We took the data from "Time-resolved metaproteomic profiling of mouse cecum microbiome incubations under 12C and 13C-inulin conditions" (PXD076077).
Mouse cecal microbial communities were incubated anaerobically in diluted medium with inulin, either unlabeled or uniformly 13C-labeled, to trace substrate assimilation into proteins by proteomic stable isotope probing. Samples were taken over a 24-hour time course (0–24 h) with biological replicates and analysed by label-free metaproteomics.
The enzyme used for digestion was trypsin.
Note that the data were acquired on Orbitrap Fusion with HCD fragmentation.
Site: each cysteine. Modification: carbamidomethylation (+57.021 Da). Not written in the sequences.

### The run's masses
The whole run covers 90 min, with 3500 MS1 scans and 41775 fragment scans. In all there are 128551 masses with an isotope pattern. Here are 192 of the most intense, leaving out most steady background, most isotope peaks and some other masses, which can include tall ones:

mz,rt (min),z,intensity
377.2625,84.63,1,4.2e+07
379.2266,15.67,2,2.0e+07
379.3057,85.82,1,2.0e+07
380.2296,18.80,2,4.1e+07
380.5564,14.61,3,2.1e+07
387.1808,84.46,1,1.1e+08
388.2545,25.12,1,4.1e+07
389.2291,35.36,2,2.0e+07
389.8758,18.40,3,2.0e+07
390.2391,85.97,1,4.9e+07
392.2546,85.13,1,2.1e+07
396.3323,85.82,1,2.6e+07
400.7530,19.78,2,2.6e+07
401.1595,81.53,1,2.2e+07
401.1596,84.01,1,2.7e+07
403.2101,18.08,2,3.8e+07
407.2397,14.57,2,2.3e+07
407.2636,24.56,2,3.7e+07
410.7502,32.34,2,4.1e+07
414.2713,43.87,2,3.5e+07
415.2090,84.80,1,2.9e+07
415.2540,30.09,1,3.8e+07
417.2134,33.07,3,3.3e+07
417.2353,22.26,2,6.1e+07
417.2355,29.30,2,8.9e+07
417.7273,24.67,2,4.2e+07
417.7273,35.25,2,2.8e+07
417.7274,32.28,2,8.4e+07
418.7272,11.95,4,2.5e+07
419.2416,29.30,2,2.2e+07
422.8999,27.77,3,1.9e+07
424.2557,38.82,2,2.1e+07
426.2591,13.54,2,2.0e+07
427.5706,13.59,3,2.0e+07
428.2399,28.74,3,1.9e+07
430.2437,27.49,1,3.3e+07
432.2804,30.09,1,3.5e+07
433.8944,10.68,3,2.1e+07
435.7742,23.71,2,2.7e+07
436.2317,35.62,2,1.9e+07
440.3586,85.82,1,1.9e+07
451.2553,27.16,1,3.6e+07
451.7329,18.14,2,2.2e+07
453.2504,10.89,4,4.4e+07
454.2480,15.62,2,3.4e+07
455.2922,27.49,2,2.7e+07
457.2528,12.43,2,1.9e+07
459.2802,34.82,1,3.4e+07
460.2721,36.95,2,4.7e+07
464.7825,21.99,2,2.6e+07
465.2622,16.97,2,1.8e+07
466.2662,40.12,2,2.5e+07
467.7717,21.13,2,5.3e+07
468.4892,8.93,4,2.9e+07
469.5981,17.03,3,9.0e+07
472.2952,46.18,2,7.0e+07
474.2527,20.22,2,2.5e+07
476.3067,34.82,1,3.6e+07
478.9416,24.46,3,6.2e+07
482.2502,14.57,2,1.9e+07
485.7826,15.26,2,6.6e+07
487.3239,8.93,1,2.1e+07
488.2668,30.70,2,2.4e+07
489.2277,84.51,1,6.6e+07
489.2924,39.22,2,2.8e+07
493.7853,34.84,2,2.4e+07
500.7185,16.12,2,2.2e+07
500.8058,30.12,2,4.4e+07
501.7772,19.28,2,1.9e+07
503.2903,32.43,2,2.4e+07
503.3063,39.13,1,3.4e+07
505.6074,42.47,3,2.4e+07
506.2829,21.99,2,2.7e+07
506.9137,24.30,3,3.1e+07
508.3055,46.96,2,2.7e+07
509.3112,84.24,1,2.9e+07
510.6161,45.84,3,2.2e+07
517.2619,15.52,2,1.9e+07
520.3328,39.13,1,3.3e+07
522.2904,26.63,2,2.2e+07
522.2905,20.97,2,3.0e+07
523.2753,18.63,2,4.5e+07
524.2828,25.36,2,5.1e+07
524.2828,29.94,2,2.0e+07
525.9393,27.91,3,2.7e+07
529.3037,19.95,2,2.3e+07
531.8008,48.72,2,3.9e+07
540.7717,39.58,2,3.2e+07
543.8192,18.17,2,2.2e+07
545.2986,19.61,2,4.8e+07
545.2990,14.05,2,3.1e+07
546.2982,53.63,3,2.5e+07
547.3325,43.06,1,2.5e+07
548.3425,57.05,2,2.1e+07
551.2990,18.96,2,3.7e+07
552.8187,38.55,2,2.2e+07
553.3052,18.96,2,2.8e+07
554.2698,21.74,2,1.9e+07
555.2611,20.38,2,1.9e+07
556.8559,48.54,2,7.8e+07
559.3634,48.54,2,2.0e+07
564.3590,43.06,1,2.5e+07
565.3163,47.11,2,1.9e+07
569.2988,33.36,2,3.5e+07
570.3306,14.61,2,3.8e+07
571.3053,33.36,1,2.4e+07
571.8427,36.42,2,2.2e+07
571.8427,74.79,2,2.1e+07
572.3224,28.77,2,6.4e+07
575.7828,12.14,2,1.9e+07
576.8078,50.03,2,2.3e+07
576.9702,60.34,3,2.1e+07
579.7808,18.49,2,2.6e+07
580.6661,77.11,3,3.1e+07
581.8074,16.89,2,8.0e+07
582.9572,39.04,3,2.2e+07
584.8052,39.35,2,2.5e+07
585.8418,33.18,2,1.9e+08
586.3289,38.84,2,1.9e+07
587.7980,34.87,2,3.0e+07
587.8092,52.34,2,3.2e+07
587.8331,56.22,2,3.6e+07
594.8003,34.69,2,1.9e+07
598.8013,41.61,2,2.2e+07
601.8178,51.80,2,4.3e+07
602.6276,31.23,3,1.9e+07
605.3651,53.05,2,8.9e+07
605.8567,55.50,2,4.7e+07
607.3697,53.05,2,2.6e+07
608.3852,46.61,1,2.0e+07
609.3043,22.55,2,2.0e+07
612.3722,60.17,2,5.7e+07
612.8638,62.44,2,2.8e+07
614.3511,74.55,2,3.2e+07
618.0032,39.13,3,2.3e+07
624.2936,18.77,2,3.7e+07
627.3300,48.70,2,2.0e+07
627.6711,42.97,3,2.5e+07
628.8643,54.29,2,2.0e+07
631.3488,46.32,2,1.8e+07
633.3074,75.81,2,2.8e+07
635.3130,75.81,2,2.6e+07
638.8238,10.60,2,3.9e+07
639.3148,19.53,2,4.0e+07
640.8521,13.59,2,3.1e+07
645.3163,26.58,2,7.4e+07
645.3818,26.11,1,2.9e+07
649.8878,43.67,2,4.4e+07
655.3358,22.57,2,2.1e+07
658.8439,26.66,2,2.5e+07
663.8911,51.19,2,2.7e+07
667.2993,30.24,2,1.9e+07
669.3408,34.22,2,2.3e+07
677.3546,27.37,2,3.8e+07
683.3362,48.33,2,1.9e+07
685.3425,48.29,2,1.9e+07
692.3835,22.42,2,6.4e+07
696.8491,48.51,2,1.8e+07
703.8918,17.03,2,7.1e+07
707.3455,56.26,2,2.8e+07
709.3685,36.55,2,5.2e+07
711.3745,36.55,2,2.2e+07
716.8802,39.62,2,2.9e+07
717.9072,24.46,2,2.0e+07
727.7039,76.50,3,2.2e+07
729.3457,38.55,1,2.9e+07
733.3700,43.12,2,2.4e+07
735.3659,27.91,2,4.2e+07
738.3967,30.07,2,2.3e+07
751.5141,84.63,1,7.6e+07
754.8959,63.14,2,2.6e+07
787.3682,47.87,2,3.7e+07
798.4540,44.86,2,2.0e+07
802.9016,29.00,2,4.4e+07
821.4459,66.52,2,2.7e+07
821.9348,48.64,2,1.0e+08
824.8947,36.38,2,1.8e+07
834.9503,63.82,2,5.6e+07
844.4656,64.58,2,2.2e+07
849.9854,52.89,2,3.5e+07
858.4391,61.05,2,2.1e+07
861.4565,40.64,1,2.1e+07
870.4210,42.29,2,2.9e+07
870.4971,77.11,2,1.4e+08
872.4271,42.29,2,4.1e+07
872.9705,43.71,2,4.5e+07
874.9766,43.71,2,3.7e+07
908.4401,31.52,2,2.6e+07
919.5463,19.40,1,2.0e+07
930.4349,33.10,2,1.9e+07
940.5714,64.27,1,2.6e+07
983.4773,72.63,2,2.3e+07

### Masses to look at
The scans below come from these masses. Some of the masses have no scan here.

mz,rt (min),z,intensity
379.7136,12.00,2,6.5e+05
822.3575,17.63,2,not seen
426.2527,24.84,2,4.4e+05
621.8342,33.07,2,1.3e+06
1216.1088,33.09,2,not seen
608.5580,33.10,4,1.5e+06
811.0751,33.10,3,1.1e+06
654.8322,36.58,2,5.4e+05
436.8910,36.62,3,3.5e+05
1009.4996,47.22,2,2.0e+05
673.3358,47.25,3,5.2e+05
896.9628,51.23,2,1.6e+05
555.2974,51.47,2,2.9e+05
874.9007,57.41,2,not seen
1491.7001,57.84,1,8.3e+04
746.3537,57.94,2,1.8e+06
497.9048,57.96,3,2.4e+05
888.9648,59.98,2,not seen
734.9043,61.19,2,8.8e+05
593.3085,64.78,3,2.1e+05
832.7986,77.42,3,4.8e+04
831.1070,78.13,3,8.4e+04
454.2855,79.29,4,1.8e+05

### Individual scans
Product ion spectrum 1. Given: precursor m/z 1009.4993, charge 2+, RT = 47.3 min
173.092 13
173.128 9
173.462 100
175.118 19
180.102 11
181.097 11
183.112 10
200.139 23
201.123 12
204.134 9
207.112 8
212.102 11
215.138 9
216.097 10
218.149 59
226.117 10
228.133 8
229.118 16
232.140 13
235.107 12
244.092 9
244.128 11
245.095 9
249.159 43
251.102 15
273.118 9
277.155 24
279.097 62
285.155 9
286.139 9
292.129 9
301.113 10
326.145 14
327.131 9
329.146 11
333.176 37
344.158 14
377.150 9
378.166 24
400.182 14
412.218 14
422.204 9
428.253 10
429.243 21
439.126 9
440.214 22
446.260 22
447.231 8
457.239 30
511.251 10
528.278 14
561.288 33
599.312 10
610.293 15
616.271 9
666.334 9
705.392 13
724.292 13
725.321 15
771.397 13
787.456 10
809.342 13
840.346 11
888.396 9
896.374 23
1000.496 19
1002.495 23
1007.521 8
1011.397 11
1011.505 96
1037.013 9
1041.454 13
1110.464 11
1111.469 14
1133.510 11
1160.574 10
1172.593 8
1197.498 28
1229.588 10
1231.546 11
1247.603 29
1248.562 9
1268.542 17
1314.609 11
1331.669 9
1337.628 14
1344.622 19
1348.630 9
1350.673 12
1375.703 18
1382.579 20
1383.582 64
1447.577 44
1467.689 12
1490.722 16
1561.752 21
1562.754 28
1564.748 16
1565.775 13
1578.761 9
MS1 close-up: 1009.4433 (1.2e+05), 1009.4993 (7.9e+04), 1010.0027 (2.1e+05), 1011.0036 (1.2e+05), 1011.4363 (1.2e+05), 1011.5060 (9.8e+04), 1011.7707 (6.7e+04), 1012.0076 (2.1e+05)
Putative peptide: AGTNIADKSEEDLIDLDAK
Estimated confidence: 99%
Next best: nothing close
Identified fragments: 218.149: y2 | 333.176: y3 | 561.288: y5 | 457.239: b5 | 1247.603: y11 | 1562.754: y14 13C | 200.139: y2-H2O | 446.260: y4 | 440.214: b5-NH3 | 429.243: a5 | 1561.752: y14 | 1344.622: b13 | 1000.496: precursor-H2O²⁺ | 1375.703: y12 | 1490.722: y13 | 344.158: b4 | 528.278: b6 | 326.145: b4-H2O | 771.397: b8 | 201.123: y2-NH3 | 212.102: b3-H2O | 1231.546: b12 | 428.253: y4-H2O | 1229.588: y11-H2O | 511.251: b6-NH3 | 1160.574: y10 | 787.456: y7 | 327.131: b4-NH3 | 616.271: b12²⁺ | 273.118: internal GTN

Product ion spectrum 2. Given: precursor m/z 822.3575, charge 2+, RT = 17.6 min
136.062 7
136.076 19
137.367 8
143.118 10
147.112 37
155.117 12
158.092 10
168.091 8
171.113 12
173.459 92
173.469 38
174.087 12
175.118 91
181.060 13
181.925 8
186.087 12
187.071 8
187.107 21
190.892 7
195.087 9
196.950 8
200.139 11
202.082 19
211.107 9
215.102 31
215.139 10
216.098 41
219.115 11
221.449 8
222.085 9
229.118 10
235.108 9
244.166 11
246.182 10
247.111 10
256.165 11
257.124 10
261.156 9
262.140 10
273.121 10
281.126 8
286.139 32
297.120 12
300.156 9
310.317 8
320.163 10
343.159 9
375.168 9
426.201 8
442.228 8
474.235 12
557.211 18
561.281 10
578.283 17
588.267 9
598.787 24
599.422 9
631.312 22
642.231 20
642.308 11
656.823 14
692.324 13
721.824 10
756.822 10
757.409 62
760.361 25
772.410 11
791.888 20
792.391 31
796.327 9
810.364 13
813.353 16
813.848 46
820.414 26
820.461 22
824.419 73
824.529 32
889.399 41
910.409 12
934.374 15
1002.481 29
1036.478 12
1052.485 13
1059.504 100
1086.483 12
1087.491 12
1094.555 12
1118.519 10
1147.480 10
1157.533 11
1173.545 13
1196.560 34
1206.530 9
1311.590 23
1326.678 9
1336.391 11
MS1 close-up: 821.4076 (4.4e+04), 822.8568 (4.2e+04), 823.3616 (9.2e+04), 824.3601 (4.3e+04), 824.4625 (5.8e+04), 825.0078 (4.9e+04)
Putative peptide: NSMDHGIEENVQDR
Estimated confidence: 99%
Next best: nothing close
Identified fragments: 1059.504: y9 | 175.118: y1 | 813.848: precursor-NH3²⁺ | 889.399: y7 | 1196.560: y10 | 1002.481: y8 | 760.361: y6 | 598.787: y10²⁺ | 1311.590: y11 | 631.312: y5 | 642.231: b6 | 202.082: b2 | 813.353: precursor-H2O²⁺ | 174.087: a2 | 756.822: y13-NH3²⁺ | 721.824: y12²⁺ | 158.092: y1-NH3 | 273.121: y2-NH3 | 300.156: internal GIE | 343.159: internal ENV

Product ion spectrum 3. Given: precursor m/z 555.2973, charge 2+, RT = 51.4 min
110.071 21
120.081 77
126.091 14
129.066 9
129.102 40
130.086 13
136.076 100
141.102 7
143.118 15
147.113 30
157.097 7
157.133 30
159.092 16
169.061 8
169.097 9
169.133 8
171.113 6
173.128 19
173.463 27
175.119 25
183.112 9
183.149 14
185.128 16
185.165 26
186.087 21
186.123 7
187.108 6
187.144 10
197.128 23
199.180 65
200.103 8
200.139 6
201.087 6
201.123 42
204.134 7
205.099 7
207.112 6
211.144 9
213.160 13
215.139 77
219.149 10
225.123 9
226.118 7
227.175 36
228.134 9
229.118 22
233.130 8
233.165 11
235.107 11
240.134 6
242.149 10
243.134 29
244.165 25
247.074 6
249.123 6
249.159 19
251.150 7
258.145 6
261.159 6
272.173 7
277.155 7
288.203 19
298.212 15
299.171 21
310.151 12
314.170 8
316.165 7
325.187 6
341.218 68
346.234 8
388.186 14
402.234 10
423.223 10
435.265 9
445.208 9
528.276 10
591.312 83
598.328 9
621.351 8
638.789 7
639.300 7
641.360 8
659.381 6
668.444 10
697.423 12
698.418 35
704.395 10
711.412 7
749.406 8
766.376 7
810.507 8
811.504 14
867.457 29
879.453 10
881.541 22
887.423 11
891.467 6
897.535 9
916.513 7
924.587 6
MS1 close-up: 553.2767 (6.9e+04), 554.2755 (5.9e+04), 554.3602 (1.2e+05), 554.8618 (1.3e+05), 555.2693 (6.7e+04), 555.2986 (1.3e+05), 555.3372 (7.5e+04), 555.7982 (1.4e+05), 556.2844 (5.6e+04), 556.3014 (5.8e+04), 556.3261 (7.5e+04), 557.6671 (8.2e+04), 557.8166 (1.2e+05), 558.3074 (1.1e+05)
Putative peptide: EIYLPAFEK
Estimated confidence: 98%
Next best: nothing close
Identified fragments: 136.076: imm Y | 591.312: y5 | 215.139: a2 | 120.081: imm F | 129.102: y1-H2O | 147.113: y1 | 243.134: b2 | 867.457: y7 | 388.186: b3-H2O | 130.086: y1-NH3 | 704.395: y6 | 423.223: y3 | 598.328: b5-H2O | 445.208: internal PAFE | 225.123: b2-H2O | 316.165: internal PAF | 258.145: y2-H2O

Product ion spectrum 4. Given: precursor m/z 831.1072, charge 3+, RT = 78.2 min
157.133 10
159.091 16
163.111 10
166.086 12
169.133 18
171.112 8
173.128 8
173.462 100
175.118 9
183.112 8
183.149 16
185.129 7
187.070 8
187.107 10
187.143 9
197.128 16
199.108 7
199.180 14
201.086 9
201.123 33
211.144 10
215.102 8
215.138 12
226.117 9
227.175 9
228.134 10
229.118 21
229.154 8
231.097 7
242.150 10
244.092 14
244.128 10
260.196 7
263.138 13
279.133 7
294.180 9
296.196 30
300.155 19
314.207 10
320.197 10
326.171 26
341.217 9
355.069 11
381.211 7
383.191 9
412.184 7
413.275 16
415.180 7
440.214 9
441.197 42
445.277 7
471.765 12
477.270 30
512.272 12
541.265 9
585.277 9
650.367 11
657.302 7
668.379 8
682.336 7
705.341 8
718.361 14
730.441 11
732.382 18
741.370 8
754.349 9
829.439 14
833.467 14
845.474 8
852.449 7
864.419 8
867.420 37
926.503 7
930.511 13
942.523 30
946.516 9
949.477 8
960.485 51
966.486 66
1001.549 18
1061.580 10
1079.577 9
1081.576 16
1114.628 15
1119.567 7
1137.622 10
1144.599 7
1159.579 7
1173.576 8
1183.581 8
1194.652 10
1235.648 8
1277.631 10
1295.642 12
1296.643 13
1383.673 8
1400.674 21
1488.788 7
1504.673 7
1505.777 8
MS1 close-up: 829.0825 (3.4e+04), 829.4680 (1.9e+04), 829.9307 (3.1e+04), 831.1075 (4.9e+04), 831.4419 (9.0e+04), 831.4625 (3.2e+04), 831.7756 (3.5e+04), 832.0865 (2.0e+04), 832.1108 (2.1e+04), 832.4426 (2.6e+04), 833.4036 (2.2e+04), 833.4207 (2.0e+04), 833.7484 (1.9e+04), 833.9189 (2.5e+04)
Putative peptide: LSLYPGDTIKASM(ox)LDITRDPLR
Estimated confidence: 20%
Next best: EGIDAIVDTKVPGLEDHKQNAIK at M+1, 10%; EGIDAIVDTKVPGLEDHKQ(deam)NAIK, 10%
Identified fragments, taking the likeliest candidate: 201.123: b2 | 296.196: b3-H2O | 477.270: b4 | 314.207: b3 | 175.118: y1 | 183.112: b2-H2O | 173.128: a2

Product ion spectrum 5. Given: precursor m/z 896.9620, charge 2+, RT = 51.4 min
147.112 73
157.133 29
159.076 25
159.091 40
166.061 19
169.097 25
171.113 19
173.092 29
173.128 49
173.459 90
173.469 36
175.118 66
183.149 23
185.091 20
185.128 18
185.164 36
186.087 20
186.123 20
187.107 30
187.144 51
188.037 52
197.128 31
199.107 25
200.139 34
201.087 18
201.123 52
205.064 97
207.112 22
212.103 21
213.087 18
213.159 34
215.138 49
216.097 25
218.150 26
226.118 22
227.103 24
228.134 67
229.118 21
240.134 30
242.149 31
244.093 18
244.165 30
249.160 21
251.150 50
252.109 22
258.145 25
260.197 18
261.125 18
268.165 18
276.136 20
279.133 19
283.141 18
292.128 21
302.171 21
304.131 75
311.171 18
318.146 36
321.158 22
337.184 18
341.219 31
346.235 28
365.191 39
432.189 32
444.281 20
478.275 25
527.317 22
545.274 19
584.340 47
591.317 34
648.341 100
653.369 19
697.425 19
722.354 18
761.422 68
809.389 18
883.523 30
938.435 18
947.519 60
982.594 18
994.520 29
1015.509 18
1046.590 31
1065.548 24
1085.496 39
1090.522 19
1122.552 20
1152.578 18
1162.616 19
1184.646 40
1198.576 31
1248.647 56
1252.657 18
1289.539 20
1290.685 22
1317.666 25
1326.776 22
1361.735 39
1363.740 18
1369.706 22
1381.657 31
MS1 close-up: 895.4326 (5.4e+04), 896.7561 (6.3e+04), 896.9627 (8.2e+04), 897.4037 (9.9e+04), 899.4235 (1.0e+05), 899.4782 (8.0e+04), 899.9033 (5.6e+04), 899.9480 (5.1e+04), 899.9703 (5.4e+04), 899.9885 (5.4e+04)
Putative peptide: GM(ox)VQLSDVSVLGPM(ox)VTK
Estimated confidence: 99%
Next best: nothing close
Identified fragments: 648.341: y6 | 205.064: b2 | 304.131: b3 | 147.112: y1 | 761.422: y7 | 947.519: y9 | 1248.647: y12 | 584.340: y6-CH4SO | 1184.646: y12-CH4SO | 1361.735: y13 | 591.317: y5 | 432.189: b4 | 341.219: internal VQL | 1046.590: y10 | 240.134: b3-CH4SO | 883.523: y9-CH4SO | 527.317: y5-CH4SO | 276.136: a3 | 545.274: b5 | 697.425: y7-CH4SO | 268.165: internal LGP | 982.594: y10-CH4SO

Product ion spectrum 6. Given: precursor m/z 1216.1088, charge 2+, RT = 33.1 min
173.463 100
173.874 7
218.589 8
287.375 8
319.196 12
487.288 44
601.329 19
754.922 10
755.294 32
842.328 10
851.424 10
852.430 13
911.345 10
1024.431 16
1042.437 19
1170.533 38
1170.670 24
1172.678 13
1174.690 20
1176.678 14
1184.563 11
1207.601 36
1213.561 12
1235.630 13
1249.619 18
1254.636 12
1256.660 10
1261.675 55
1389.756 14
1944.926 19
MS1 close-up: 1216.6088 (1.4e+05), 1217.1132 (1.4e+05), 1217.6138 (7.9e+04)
Putative peptide: TSEANHDSSLKPLSISYNPATAK
Estimated confidence: 90%
Next best: nothing close
Identified fragments: 1261.675: y12 | 487.288: y5 | 1170.533: b11 | 1207.601: precursor-NH3²⁺ | 755.294: b7 | 1042.437: b10 | 1944.926: b18 | 601.329: y6 | 1024.431: b10-H2O | 1389.756: y13 | 319.196: y3 | 851.424: y8 | 911.345: b9-H2O | 842.328: b8

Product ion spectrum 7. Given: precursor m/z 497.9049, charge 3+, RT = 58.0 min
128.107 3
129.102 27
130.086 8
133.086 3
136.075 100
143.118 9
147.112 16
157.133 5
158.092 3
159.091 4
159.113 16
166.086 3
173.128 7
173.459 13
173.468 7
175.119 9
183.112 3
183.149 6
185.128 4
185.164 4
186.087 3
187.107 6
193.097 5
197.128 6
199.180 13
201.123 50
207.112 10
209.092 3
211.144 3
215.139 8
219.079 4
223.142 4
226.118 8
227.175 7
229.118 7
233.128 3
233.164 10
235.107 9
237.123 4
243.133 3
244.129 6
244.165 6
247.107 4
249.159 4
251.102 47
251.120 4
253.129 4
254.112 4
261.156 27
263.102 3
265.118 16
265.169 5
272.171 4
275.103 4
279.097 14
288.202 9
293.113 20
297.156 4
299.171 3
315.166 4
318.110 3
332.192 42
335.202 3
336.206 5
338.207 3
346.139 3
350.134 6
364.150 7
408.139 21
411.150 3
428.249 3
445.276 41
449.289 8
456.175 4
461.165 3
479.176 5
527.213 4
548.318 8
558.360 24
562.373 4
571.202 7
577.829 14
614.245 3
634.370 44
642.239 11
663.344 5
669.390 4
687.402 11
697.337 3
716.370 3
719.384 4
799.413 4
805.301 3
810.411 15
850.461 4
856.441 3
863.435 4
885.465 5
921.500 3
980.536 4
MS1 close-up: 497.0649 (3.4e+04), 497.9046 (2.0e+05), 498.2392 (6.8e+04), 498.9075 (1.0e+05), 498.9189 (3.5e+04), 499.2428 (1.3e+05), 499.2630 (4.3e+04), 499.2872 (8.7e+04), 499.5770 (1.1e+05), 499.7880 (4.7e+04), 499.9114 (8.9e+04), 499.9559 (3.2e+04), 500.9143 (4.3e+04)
Putative peptide: DYEYAYEIIANK
Estimated confidence: 99%
Next best: nothing close
Identified fragments: 136.075: imm Y | 251.102: a2 | 332.192: y3 | 445.276: y4 | 261.156: y2 | 129.102: y1-H2O | 558.360: y5 | 408.139: b3 | 293.113: internal YE | 265.118: internal YE-CO | 147.112: y1 | 279.097: b2 | 199.180: internal II-CO | 642.239: b5 | 687.402: y6 | 207.112: internal YA-CO | 235.107: internal YA | 215.139: internal EI-CO | 130.086: y1-NH3 | 227.175: internal II | 364.150: internal EYA | 571.202: b4 | 244.129: y2-NH3 | 157.133: internal IA-CO | 315.166: y3-NH3 | 185.128: internal IA | 275.103: internal YE-H2O | 223.142: y4²⁺ | 669.390: y6-H2O | 456.175: internal YEY | 527.213: internal YEYA | 850.461: y7 | 805.301: b6 | 614.245: a5 | 299.171: internal IAN | 346.139: internal EYA-H2O | 158.092: internal AN-CO | 243.133: internal EI | 335.202: y6-H2O²⁺ | 186.087: internal AN | 921.500: y8 | 428.249: y4-NH3

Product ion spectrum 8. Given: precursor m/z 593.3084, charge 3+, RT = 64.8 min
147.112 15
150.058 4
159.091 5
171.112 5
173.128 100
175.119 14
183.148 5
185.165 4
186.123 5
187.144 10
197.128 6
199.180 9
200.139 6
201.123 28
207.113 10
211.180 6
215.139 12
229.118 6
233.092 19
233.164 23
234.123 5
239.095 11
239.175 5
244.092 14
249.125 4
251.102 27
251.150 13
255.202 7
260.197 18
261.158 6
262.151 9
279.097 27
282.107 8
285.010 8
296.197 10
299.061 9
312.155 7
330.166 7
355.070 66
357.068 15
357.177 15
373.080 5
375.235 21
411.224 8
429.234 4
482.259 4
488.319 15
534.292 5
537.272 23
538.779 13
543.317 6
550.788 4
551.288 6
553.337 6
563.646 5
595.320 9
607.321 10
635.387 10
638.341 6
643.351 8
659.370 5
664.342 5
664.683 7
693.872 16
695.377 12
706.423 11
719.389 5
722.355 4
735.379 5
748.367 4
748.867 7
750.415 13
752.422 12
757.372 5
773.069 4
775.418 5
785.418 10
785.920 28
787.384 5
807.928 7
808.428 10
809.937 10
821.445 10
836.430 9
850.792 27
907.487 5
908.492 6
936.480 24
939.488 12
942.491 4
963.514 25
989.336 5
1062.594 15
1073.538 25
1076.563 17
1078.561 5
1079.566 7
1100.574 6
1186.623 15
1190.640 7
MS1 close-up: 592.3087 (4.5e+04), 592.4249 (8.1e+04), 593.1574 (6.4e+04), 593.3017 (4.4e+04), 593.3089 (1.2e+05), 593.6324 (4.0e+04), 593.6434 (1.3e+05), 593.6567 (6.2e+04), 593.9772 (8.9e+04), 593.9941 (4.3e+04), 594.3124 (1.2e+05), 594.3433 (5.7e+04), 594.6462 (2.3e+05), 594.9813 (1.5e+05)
Putative peptide: YDITVLHDDAFIISR
Estimated confidence: 99%
Next best: nothing close
Identified fragments: 279.097: b2 | 251.102: a2 | 1073.538: y9 | 936.480: y8 | 537.272: y9²⁺ | 375.235: y3 | 693.872: y12²⁺ | 488.319: y4 | 1186.623: y10 | 175.119: y1 | 750.415: y13²⁺ | 706.423: y6 | 635.387: y5 | 821.445: y7 | 808.428: y14²⁺ 13C | 262.151: y2 | 643.351: y11²⁺ | 312.155: internal DIT-H2O | 330.166: internal DIT | 807.928: y14²⁺ | 429.234: internal DITV

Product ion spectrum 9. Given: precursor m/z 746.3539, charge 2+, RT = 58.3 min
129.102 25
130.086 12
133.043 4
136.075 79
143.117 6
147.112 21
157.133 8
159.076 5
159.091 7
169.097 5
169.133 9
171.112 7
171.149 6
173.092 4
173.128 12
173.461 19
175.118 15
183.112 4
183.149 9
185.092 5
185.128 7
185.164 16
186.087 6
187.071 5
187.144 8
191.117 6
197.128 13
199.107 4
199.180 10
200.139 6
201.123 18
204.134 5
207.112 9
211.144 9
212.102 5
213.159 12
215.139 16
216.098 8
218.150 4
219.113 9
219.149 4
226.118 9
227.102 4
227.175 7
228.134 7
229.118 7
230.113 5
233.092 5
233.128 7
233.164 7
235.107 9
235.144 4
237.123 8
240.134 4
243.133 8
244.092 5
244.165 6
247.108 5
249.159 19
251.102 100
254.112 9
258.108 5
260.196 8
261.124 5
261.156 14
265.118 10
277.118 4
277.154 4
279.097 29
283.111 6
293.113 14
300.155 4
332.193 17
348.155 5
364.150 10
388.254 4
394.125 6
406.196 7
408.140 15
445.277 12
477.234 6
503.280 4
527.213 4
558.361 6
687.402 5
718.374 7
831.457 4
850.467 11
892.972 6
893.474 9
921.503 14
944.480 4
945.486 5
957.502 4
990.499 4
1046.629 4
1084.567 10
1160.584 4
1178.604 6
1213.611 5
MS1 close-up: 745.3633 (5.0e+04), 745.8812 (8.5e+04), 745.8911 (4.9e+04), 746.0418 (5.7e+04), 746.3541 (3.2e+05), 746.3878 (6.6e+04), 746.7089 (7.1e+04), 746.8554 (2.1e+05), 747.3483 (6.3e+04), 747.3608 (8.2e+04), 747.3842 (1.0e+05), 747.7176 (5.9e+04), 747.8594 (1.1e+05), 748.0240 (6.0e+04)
Same neutral mass as scan 7, at another charge and at about the same time. Recurring here: that scan's y1, y2, y3, y4, y5, y6, y7 and y8.
Putative peptide: DYEYAYEIIANK
Estimated confidence: 99%
Next best: nothing close
Identified fragments: 251.102: a2 | 136.075: imm Y | 279.097: b2 | 129.102: y1-H2O | 147.112: y1 | 332.193: y3 | 408.140: b3 | 261.156: y2 | 921.503: y8 | 445.277: y4 | 130.086: y1-NH3 | 850.467: y7 | 1084.567: y9 | 364.150: internal EYA | 406.196: internal YEI | 477.234: internal AYEI | 558.361: y5 | 687.402: y6 | 1213.611: y10 | 527.213: internal YEYA

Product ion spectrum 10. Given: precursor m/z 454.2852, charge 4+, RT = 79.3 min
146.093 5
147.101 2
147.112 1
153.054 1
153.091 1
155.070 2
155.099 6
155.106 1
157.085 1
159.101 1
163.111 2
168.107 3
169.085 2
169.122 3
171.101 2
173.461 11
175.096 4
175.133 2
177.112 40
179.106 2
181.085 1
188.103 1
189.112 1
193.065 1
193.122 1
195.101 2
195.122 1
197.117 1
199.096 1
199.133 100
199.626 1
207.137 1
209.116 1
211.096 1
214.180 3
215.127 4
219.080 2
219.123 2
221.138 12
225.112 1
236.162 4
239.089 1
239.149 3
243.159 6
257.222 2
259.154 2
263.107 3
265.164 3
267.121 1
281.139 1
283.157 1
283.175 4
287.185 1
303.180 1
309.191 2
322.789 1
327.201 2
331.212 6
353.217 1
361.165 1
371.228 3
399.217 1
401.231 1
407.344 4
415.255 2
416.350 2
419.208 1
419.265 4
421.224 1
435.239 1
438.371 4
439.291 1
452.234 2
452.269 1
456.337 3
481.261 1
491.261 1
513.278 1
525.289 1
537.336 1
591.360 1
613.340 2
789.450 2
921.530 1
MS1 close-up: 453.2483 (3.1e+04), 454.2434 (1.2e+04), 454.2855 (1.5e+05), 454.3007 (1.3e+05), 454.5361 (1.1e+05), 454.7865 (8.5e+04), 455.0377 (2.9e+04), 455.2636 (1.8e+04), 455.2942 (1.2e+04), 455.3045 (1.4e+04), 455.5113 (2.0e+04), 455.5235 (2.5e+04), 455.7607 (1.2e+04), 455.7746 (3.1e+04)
Putative peptide: unassigned

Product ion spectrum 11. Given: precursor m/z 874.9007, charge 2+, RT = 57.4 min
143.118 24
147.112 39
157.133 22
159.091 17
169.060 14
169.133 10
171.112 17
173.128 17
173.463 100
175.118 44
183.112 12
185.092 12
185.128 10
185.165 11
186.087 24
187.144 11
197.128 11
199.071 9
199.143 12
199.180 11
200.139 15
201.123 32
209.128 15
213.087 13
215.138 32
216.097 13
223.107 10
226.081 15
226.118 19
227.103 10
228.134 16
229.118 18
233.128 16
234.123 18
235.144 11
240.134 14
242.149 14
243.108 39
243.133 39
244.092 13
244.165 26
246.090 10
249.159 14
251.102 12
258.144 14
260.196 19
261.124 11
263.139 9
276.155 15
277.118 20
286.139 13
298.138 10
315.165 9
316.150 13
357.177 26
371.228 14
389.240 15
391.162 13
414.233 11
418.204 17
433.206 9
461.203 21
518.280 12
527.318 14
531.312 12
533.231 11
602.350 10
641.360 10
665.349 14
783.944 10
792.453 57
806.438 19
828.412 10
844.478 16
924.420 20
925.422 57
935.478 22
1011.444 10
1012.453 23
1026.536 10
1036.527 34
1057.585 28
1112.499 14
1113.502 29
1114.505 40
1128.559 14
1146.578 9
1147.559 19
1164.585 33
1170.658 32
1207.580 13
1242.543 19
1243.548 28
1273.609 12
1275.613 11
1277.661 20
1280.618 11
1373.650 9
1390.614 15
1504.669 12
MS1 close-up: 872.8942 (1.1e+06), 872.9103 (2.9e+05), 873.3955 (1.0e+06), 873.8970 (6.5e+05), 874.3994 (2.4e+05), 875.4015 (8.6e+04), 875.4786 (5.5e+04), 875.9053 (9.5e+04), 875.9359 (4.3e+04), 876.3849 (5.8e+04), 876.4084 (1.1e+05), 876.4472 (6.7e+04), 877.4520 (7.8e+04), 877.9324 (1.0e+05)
Putative peptide: GQGMTTDDIYFEELK at M+2
Estimated confidence: 90%
Next best: nothing close
Identified fragments: 147.112: y1 | 243.108: b3 | 186.087: b2 | 260.196: y2 | 389.240: y3 | 226.081: b3-NH3 | 169.060: b2-NH3 | 665.349: y5 | 371.228: y3-H2O | 518.280: y4 | 828.412: y6 | 1373.650: y11

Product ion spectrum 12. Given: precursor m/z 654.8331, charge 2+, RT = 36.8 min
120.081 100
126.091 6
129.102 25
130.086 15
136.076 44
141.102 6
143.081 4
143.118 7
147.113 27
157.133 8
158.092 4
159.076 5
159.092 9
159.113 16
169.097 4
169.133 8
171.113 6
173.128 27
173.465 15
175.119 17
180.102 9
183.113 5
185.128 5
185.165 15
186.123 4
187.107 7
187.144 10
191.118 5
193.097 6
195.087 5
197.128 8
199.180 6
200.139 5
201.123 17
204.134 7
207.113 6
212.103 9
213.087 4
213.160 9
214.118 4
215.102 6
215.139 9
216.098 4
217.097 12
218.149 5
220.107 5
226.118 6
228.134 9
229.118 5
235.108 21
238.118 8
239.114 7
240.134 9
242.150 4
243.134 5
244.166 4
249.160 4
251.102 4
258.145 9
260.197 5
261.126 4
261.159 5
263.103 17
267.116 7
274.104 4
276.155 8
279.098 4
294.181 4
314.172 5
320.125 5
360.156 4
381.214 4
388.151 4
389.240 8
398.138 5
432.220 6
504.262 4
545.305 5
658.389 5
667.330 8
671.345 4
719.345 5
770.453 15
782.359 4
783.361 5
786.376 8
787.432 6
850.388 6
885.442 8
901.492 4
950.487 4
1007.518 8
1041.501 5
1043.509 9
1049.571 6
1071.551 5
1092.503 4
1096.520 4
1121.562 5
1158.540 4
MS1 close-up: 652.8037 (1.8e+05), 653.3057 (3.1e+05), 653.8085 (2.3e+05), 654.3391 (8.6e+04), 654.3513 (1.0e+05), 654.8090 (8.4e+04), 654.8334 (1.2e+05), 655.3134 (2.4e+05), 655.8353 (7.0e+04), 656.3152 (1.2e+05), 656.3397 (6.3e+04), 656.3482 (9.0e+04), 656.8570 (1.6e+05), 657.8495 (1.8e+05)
Putative peptide: SVNGYEIIAGER at M+1
Estimated confidence: 95%
Next best: nothing close
Identified fragments: 136.076: imm Y | 175.119: y1 | 159.113: a2 | 1007.518: y9 | 187.107: b2 | 432.220: y4 | 787.432: y7 | 1121.562: y10 | 658.389: y6 | 545.305: y5 | 950.487: y8 | 169.097: b2-H2O | 504.262: y9²⁺ | 158.092: y1-NH3

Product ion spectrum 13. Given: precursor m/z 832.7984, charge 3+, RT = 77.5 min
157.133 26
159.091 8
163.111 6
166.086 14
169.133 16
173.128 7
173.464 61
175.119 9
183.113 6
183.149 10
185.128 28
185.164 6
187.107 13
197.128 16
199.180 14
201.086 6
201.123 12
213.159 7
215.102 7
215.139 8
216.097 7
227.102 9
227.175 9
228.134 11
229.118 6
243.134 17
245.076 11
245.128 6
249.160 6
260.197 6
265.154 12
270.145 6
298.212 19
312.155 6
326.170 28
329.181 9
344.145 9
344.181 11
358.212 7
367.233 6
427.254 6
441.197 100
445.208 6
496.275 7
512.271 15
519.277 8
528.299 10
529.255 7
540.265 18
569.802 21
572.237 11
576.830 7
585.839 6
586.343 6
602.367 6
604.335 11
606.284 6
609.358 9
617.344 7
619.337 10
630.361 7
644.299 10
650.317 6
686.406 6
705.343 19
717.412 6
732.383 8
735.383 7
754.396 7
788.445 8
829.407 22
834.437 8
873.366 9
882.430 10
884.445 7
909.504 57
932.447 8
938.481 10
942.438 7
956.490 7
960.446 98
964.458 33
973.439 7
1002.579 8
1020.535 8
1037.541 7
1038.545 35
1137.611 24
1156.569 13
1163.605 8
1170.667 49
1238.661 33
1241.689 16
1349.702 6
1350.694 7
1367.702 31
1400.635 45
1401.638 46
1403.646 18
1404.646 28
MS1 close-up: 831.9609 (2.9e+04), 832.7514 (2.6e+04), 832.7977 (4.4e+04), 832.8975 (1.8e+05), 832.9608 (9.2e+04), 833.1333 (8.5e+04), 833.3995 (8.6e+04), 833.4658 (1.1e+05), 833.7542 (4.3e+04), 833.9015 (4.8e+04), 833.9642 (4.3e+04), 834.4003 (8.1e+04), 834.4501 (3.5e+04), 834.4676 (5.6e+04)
Putative peptide: no reliable match

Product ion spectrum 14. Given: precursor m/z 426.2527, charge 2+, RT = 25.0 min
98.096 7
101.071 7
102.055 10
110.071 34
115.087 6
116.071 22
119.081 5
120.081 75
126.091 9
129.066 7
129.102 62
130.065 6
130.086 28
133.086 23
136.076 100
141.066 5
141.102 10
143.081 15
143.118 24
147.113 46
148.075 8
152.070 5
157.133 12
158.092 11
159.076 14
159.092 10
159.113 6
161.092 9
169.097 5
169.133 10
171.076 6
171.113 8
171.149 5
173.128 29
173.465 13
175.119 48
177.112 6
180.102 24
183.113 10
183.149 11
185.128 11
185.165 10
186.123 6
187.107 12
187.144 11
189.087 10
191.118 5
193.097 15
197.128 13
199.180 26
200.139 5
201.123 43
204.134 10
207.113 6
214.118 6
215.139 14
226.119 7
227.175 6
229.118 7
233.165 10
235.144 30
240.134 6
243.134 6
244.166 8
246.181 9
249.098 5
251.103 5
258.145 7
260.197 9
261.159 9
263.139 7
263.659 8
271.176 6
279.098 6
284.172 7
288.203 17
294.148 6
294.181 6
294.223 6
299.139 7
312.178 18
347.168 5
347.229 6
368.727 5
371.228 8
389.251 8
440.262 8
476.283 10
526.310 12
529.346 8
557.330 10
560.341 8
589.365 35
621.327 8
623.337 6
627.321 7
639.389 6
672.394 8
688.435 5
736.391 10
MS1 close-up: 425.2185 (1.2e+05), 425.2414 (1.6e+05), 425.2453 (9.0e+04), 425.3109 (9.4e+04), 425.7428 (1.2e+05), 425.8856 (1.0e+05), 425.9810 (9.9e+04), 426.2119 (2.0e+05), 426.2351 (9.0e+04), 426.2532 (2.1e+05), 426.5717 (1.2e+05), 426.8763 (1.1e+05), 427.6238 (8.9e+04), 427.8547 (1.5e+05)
Putative peptide: YVISTLR
Estimated confidence: 98%
Next best: nothing close
Identified fragments: 136.076: imm Y | 175.119: y1 | 589.365: y5 | 235.144: a2 | 288.203: y2 | 158.092: y1-NH3 | 476.283: y4 | 389.251: y3 | 263.139: b2 | 271.176: y2-NH3 | 688.435: y6

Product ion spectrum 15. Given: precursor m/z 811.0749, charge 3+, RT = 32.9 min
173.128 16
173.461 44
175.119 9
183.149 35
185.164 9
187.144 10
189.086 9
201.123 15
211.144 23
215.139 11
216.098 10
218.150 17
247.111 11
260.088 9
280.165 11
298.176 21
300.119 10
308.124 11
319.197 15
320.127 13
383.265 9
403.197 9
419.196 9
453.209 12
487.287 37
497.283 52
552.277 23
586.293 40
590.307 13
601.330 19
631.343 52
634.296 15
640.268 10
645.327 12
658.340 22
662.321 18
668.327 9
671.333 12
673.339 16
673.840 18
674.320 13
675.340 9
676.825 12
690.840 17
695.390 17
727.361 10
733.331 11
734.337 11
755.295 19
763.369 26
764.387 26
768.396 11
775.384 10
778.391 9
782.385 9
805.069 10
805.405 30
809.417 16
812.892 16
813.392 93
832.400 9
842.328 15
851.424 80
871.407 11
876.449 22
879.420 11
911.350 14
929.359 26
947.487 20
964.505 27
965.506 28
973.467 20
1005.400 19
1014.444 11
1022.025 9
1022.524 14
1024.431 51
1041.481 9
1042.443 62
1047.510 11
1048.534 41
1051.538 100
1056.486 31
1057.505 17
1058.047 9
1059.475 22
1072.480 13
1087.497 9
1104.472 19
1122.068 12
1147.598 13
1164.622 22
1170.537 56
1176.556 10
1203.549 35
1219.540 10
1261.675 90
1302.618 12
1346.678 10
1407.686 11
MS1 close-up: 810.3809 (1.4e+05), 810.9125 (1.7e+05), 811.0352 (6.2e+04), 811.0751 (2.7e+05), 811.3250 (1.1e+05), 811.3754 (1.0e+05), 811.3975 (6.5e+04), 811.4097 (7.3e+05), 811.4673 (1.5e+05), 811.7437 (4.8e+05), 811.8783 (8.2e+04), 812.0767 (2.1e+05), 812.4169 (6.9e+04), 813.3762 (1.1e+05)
Same neutral mass as scan 6, in a different charge state and at about the same time. The peaks in common include scan 6's b8, b10, b11, y3, y5, y6, y8 and y12.
Putative peptide: TSEANHDSSLKPLSISYNPATAK
Estimated confidence: 99%
Next best: nothing close
Identified fragments: 1051.538: y10 | 1261.675: y12 | 851.424: y8 | 1042.443: b10 | 1170.537: b11 | 631.343: y12²⁺ | 1024.431: b10-H2O | 1048.534: y20-H2O²⁺ | 487.287: y5 | 183.149: internal PL-CO | 805.405: precursor-NH3³⁺ | 965.506: y9 13C | 964.505: y9 | 764.387: y7 | 929.359: b9 | 211.144: internal PL | 1164.622: y11 | 298.176: internal PLS | 947.487: y9-NH3 | 755.295: b7 | 601.330: y6 | 690.840: b13²⁺ | 218.150: y2 | 695.390: y13²⁺ | 201.123: y2-NH3 | 319.197: y3 | 842.328: b8 | 634.296: b12²⁺ | 911.350: b9-H2O | 1022.524: y19²⁺ 13C | 1147.598: y11-NH3 | 1122.068: y21²⁺ | 280.165: internal PLS-H2O | 1014.444: a10 | 805.069: precursor-H2O³⁺ | 640.268: b6 | 300.119: b3-H2O | 782.385: b15-NH3²⁺ | 189.086: b2 | 1022.025: y19²⁺

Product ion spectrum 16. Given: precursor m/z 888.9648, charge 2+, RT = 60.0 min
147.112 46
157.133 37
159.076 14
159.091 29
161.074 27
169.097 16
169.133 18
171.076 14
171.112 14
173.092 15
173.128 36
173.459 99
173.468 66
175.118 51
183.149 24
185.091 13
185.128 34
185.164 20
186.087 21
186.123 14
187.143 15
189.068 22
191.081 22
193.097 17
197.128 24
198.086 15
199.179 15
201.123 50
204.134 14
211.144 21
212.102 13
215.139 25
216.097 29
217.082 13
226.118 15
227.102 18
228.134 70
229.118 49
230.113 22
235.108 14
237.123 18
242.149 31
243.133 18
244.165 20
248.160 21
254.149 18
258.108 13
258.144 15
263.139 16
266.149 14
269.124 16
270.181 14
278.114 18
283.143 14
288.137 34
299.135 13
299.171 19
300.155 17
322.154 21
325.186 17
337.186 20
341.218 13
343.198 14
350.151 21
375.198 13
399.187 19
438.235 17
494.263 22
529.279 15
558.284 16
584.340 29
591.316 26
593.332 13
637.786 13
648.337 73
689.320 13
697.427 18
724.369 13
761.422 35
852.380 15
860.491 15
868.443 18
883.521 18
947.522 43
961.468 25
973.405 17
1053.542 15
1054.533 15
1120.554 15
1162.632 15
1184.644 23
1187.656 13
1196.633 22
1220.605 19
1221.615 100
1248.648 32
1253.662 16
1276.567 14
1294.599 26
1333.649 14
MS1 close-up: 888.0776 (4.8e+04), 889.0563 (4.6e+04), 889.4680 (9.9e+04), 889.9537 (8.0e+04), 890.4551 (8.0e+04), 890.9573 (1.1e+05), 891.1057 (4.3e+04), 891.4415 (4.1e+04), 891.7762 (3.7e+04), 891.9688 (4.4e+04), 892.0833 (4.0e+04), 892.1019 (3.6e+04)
Relative to scan 5, the neutral mass is about 15.99 Da lighter. Recurring here: that scan's y1, y5, y6, y7, y9 and y12. Shifted by that mass: scan 5's b2 to 189.068, b3 to 288.137, b5 to 529.279.
Putative peptide: GMVQLSDVSVLGPM(ox)VTK
Estimated confidence: 99%
Next best: nothing close
Identified fragments: 648.337: y6 | 147.112: y1 | 947.522: y9 | 761.422: y7 | 288.137: b3 | 1248.648: y12 | 584.340: y6-CH4SO | 161.074: a2 | 591.316: y5 | 1184.644: y12-CH4SO | 494.263: y4 | 189.068: b2 | 248.160: y2 | 883.521: y9-CH4SO | 697.427: y7-CH4SO | 529.279: b5 | 860.491: y8

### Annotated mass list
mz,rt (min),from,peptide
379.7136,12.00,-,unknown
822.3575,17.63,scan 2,NSMDHGIEENVQDR
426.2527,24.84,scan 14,YVISTLR
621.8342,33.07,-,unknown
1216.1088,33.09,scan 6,TSEANHDSSLKPLSISYNPATAK
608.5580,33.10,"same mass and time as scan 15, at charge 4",TSEANHDSSLKPLSISYNPATAK
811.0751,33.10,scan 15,TSEANHDSSLKPLSISYNPATAK
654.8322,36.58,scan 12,SVNGYEIIAGER at M+1
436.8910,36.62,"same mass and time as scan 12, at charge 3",SVNGYEIIAGER at M+1
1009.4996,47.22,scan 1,AGTNIADKSEEDLIDLDAK
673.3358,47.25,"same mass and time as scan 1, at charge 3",AGTNIADKSEEDLIDLDAK
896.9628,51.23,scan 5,GM(ox)VQLSDVSVLGPM(ox)VTK
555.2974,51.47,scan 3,EIYLPAFEK
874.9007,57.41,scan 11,GQGMTTDDIYFEELK at M+2
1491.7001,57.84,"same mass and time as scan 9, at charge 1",DYEYAYEIIANK
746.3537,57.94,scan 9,DYEYAYEIIANK
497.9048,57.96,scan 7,DYEYAYEIIANK
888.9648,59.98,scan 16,GMVQLSDVSVLGPM(ox)VTK
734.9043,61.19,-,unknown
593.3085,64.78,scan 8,YDITVLHDDAFIISR
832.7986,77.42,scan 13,unknown
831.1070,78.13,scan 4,LSLYPGDTIKASM(ox)LDITRDPLR (only a guess)
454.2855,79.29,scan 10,unknown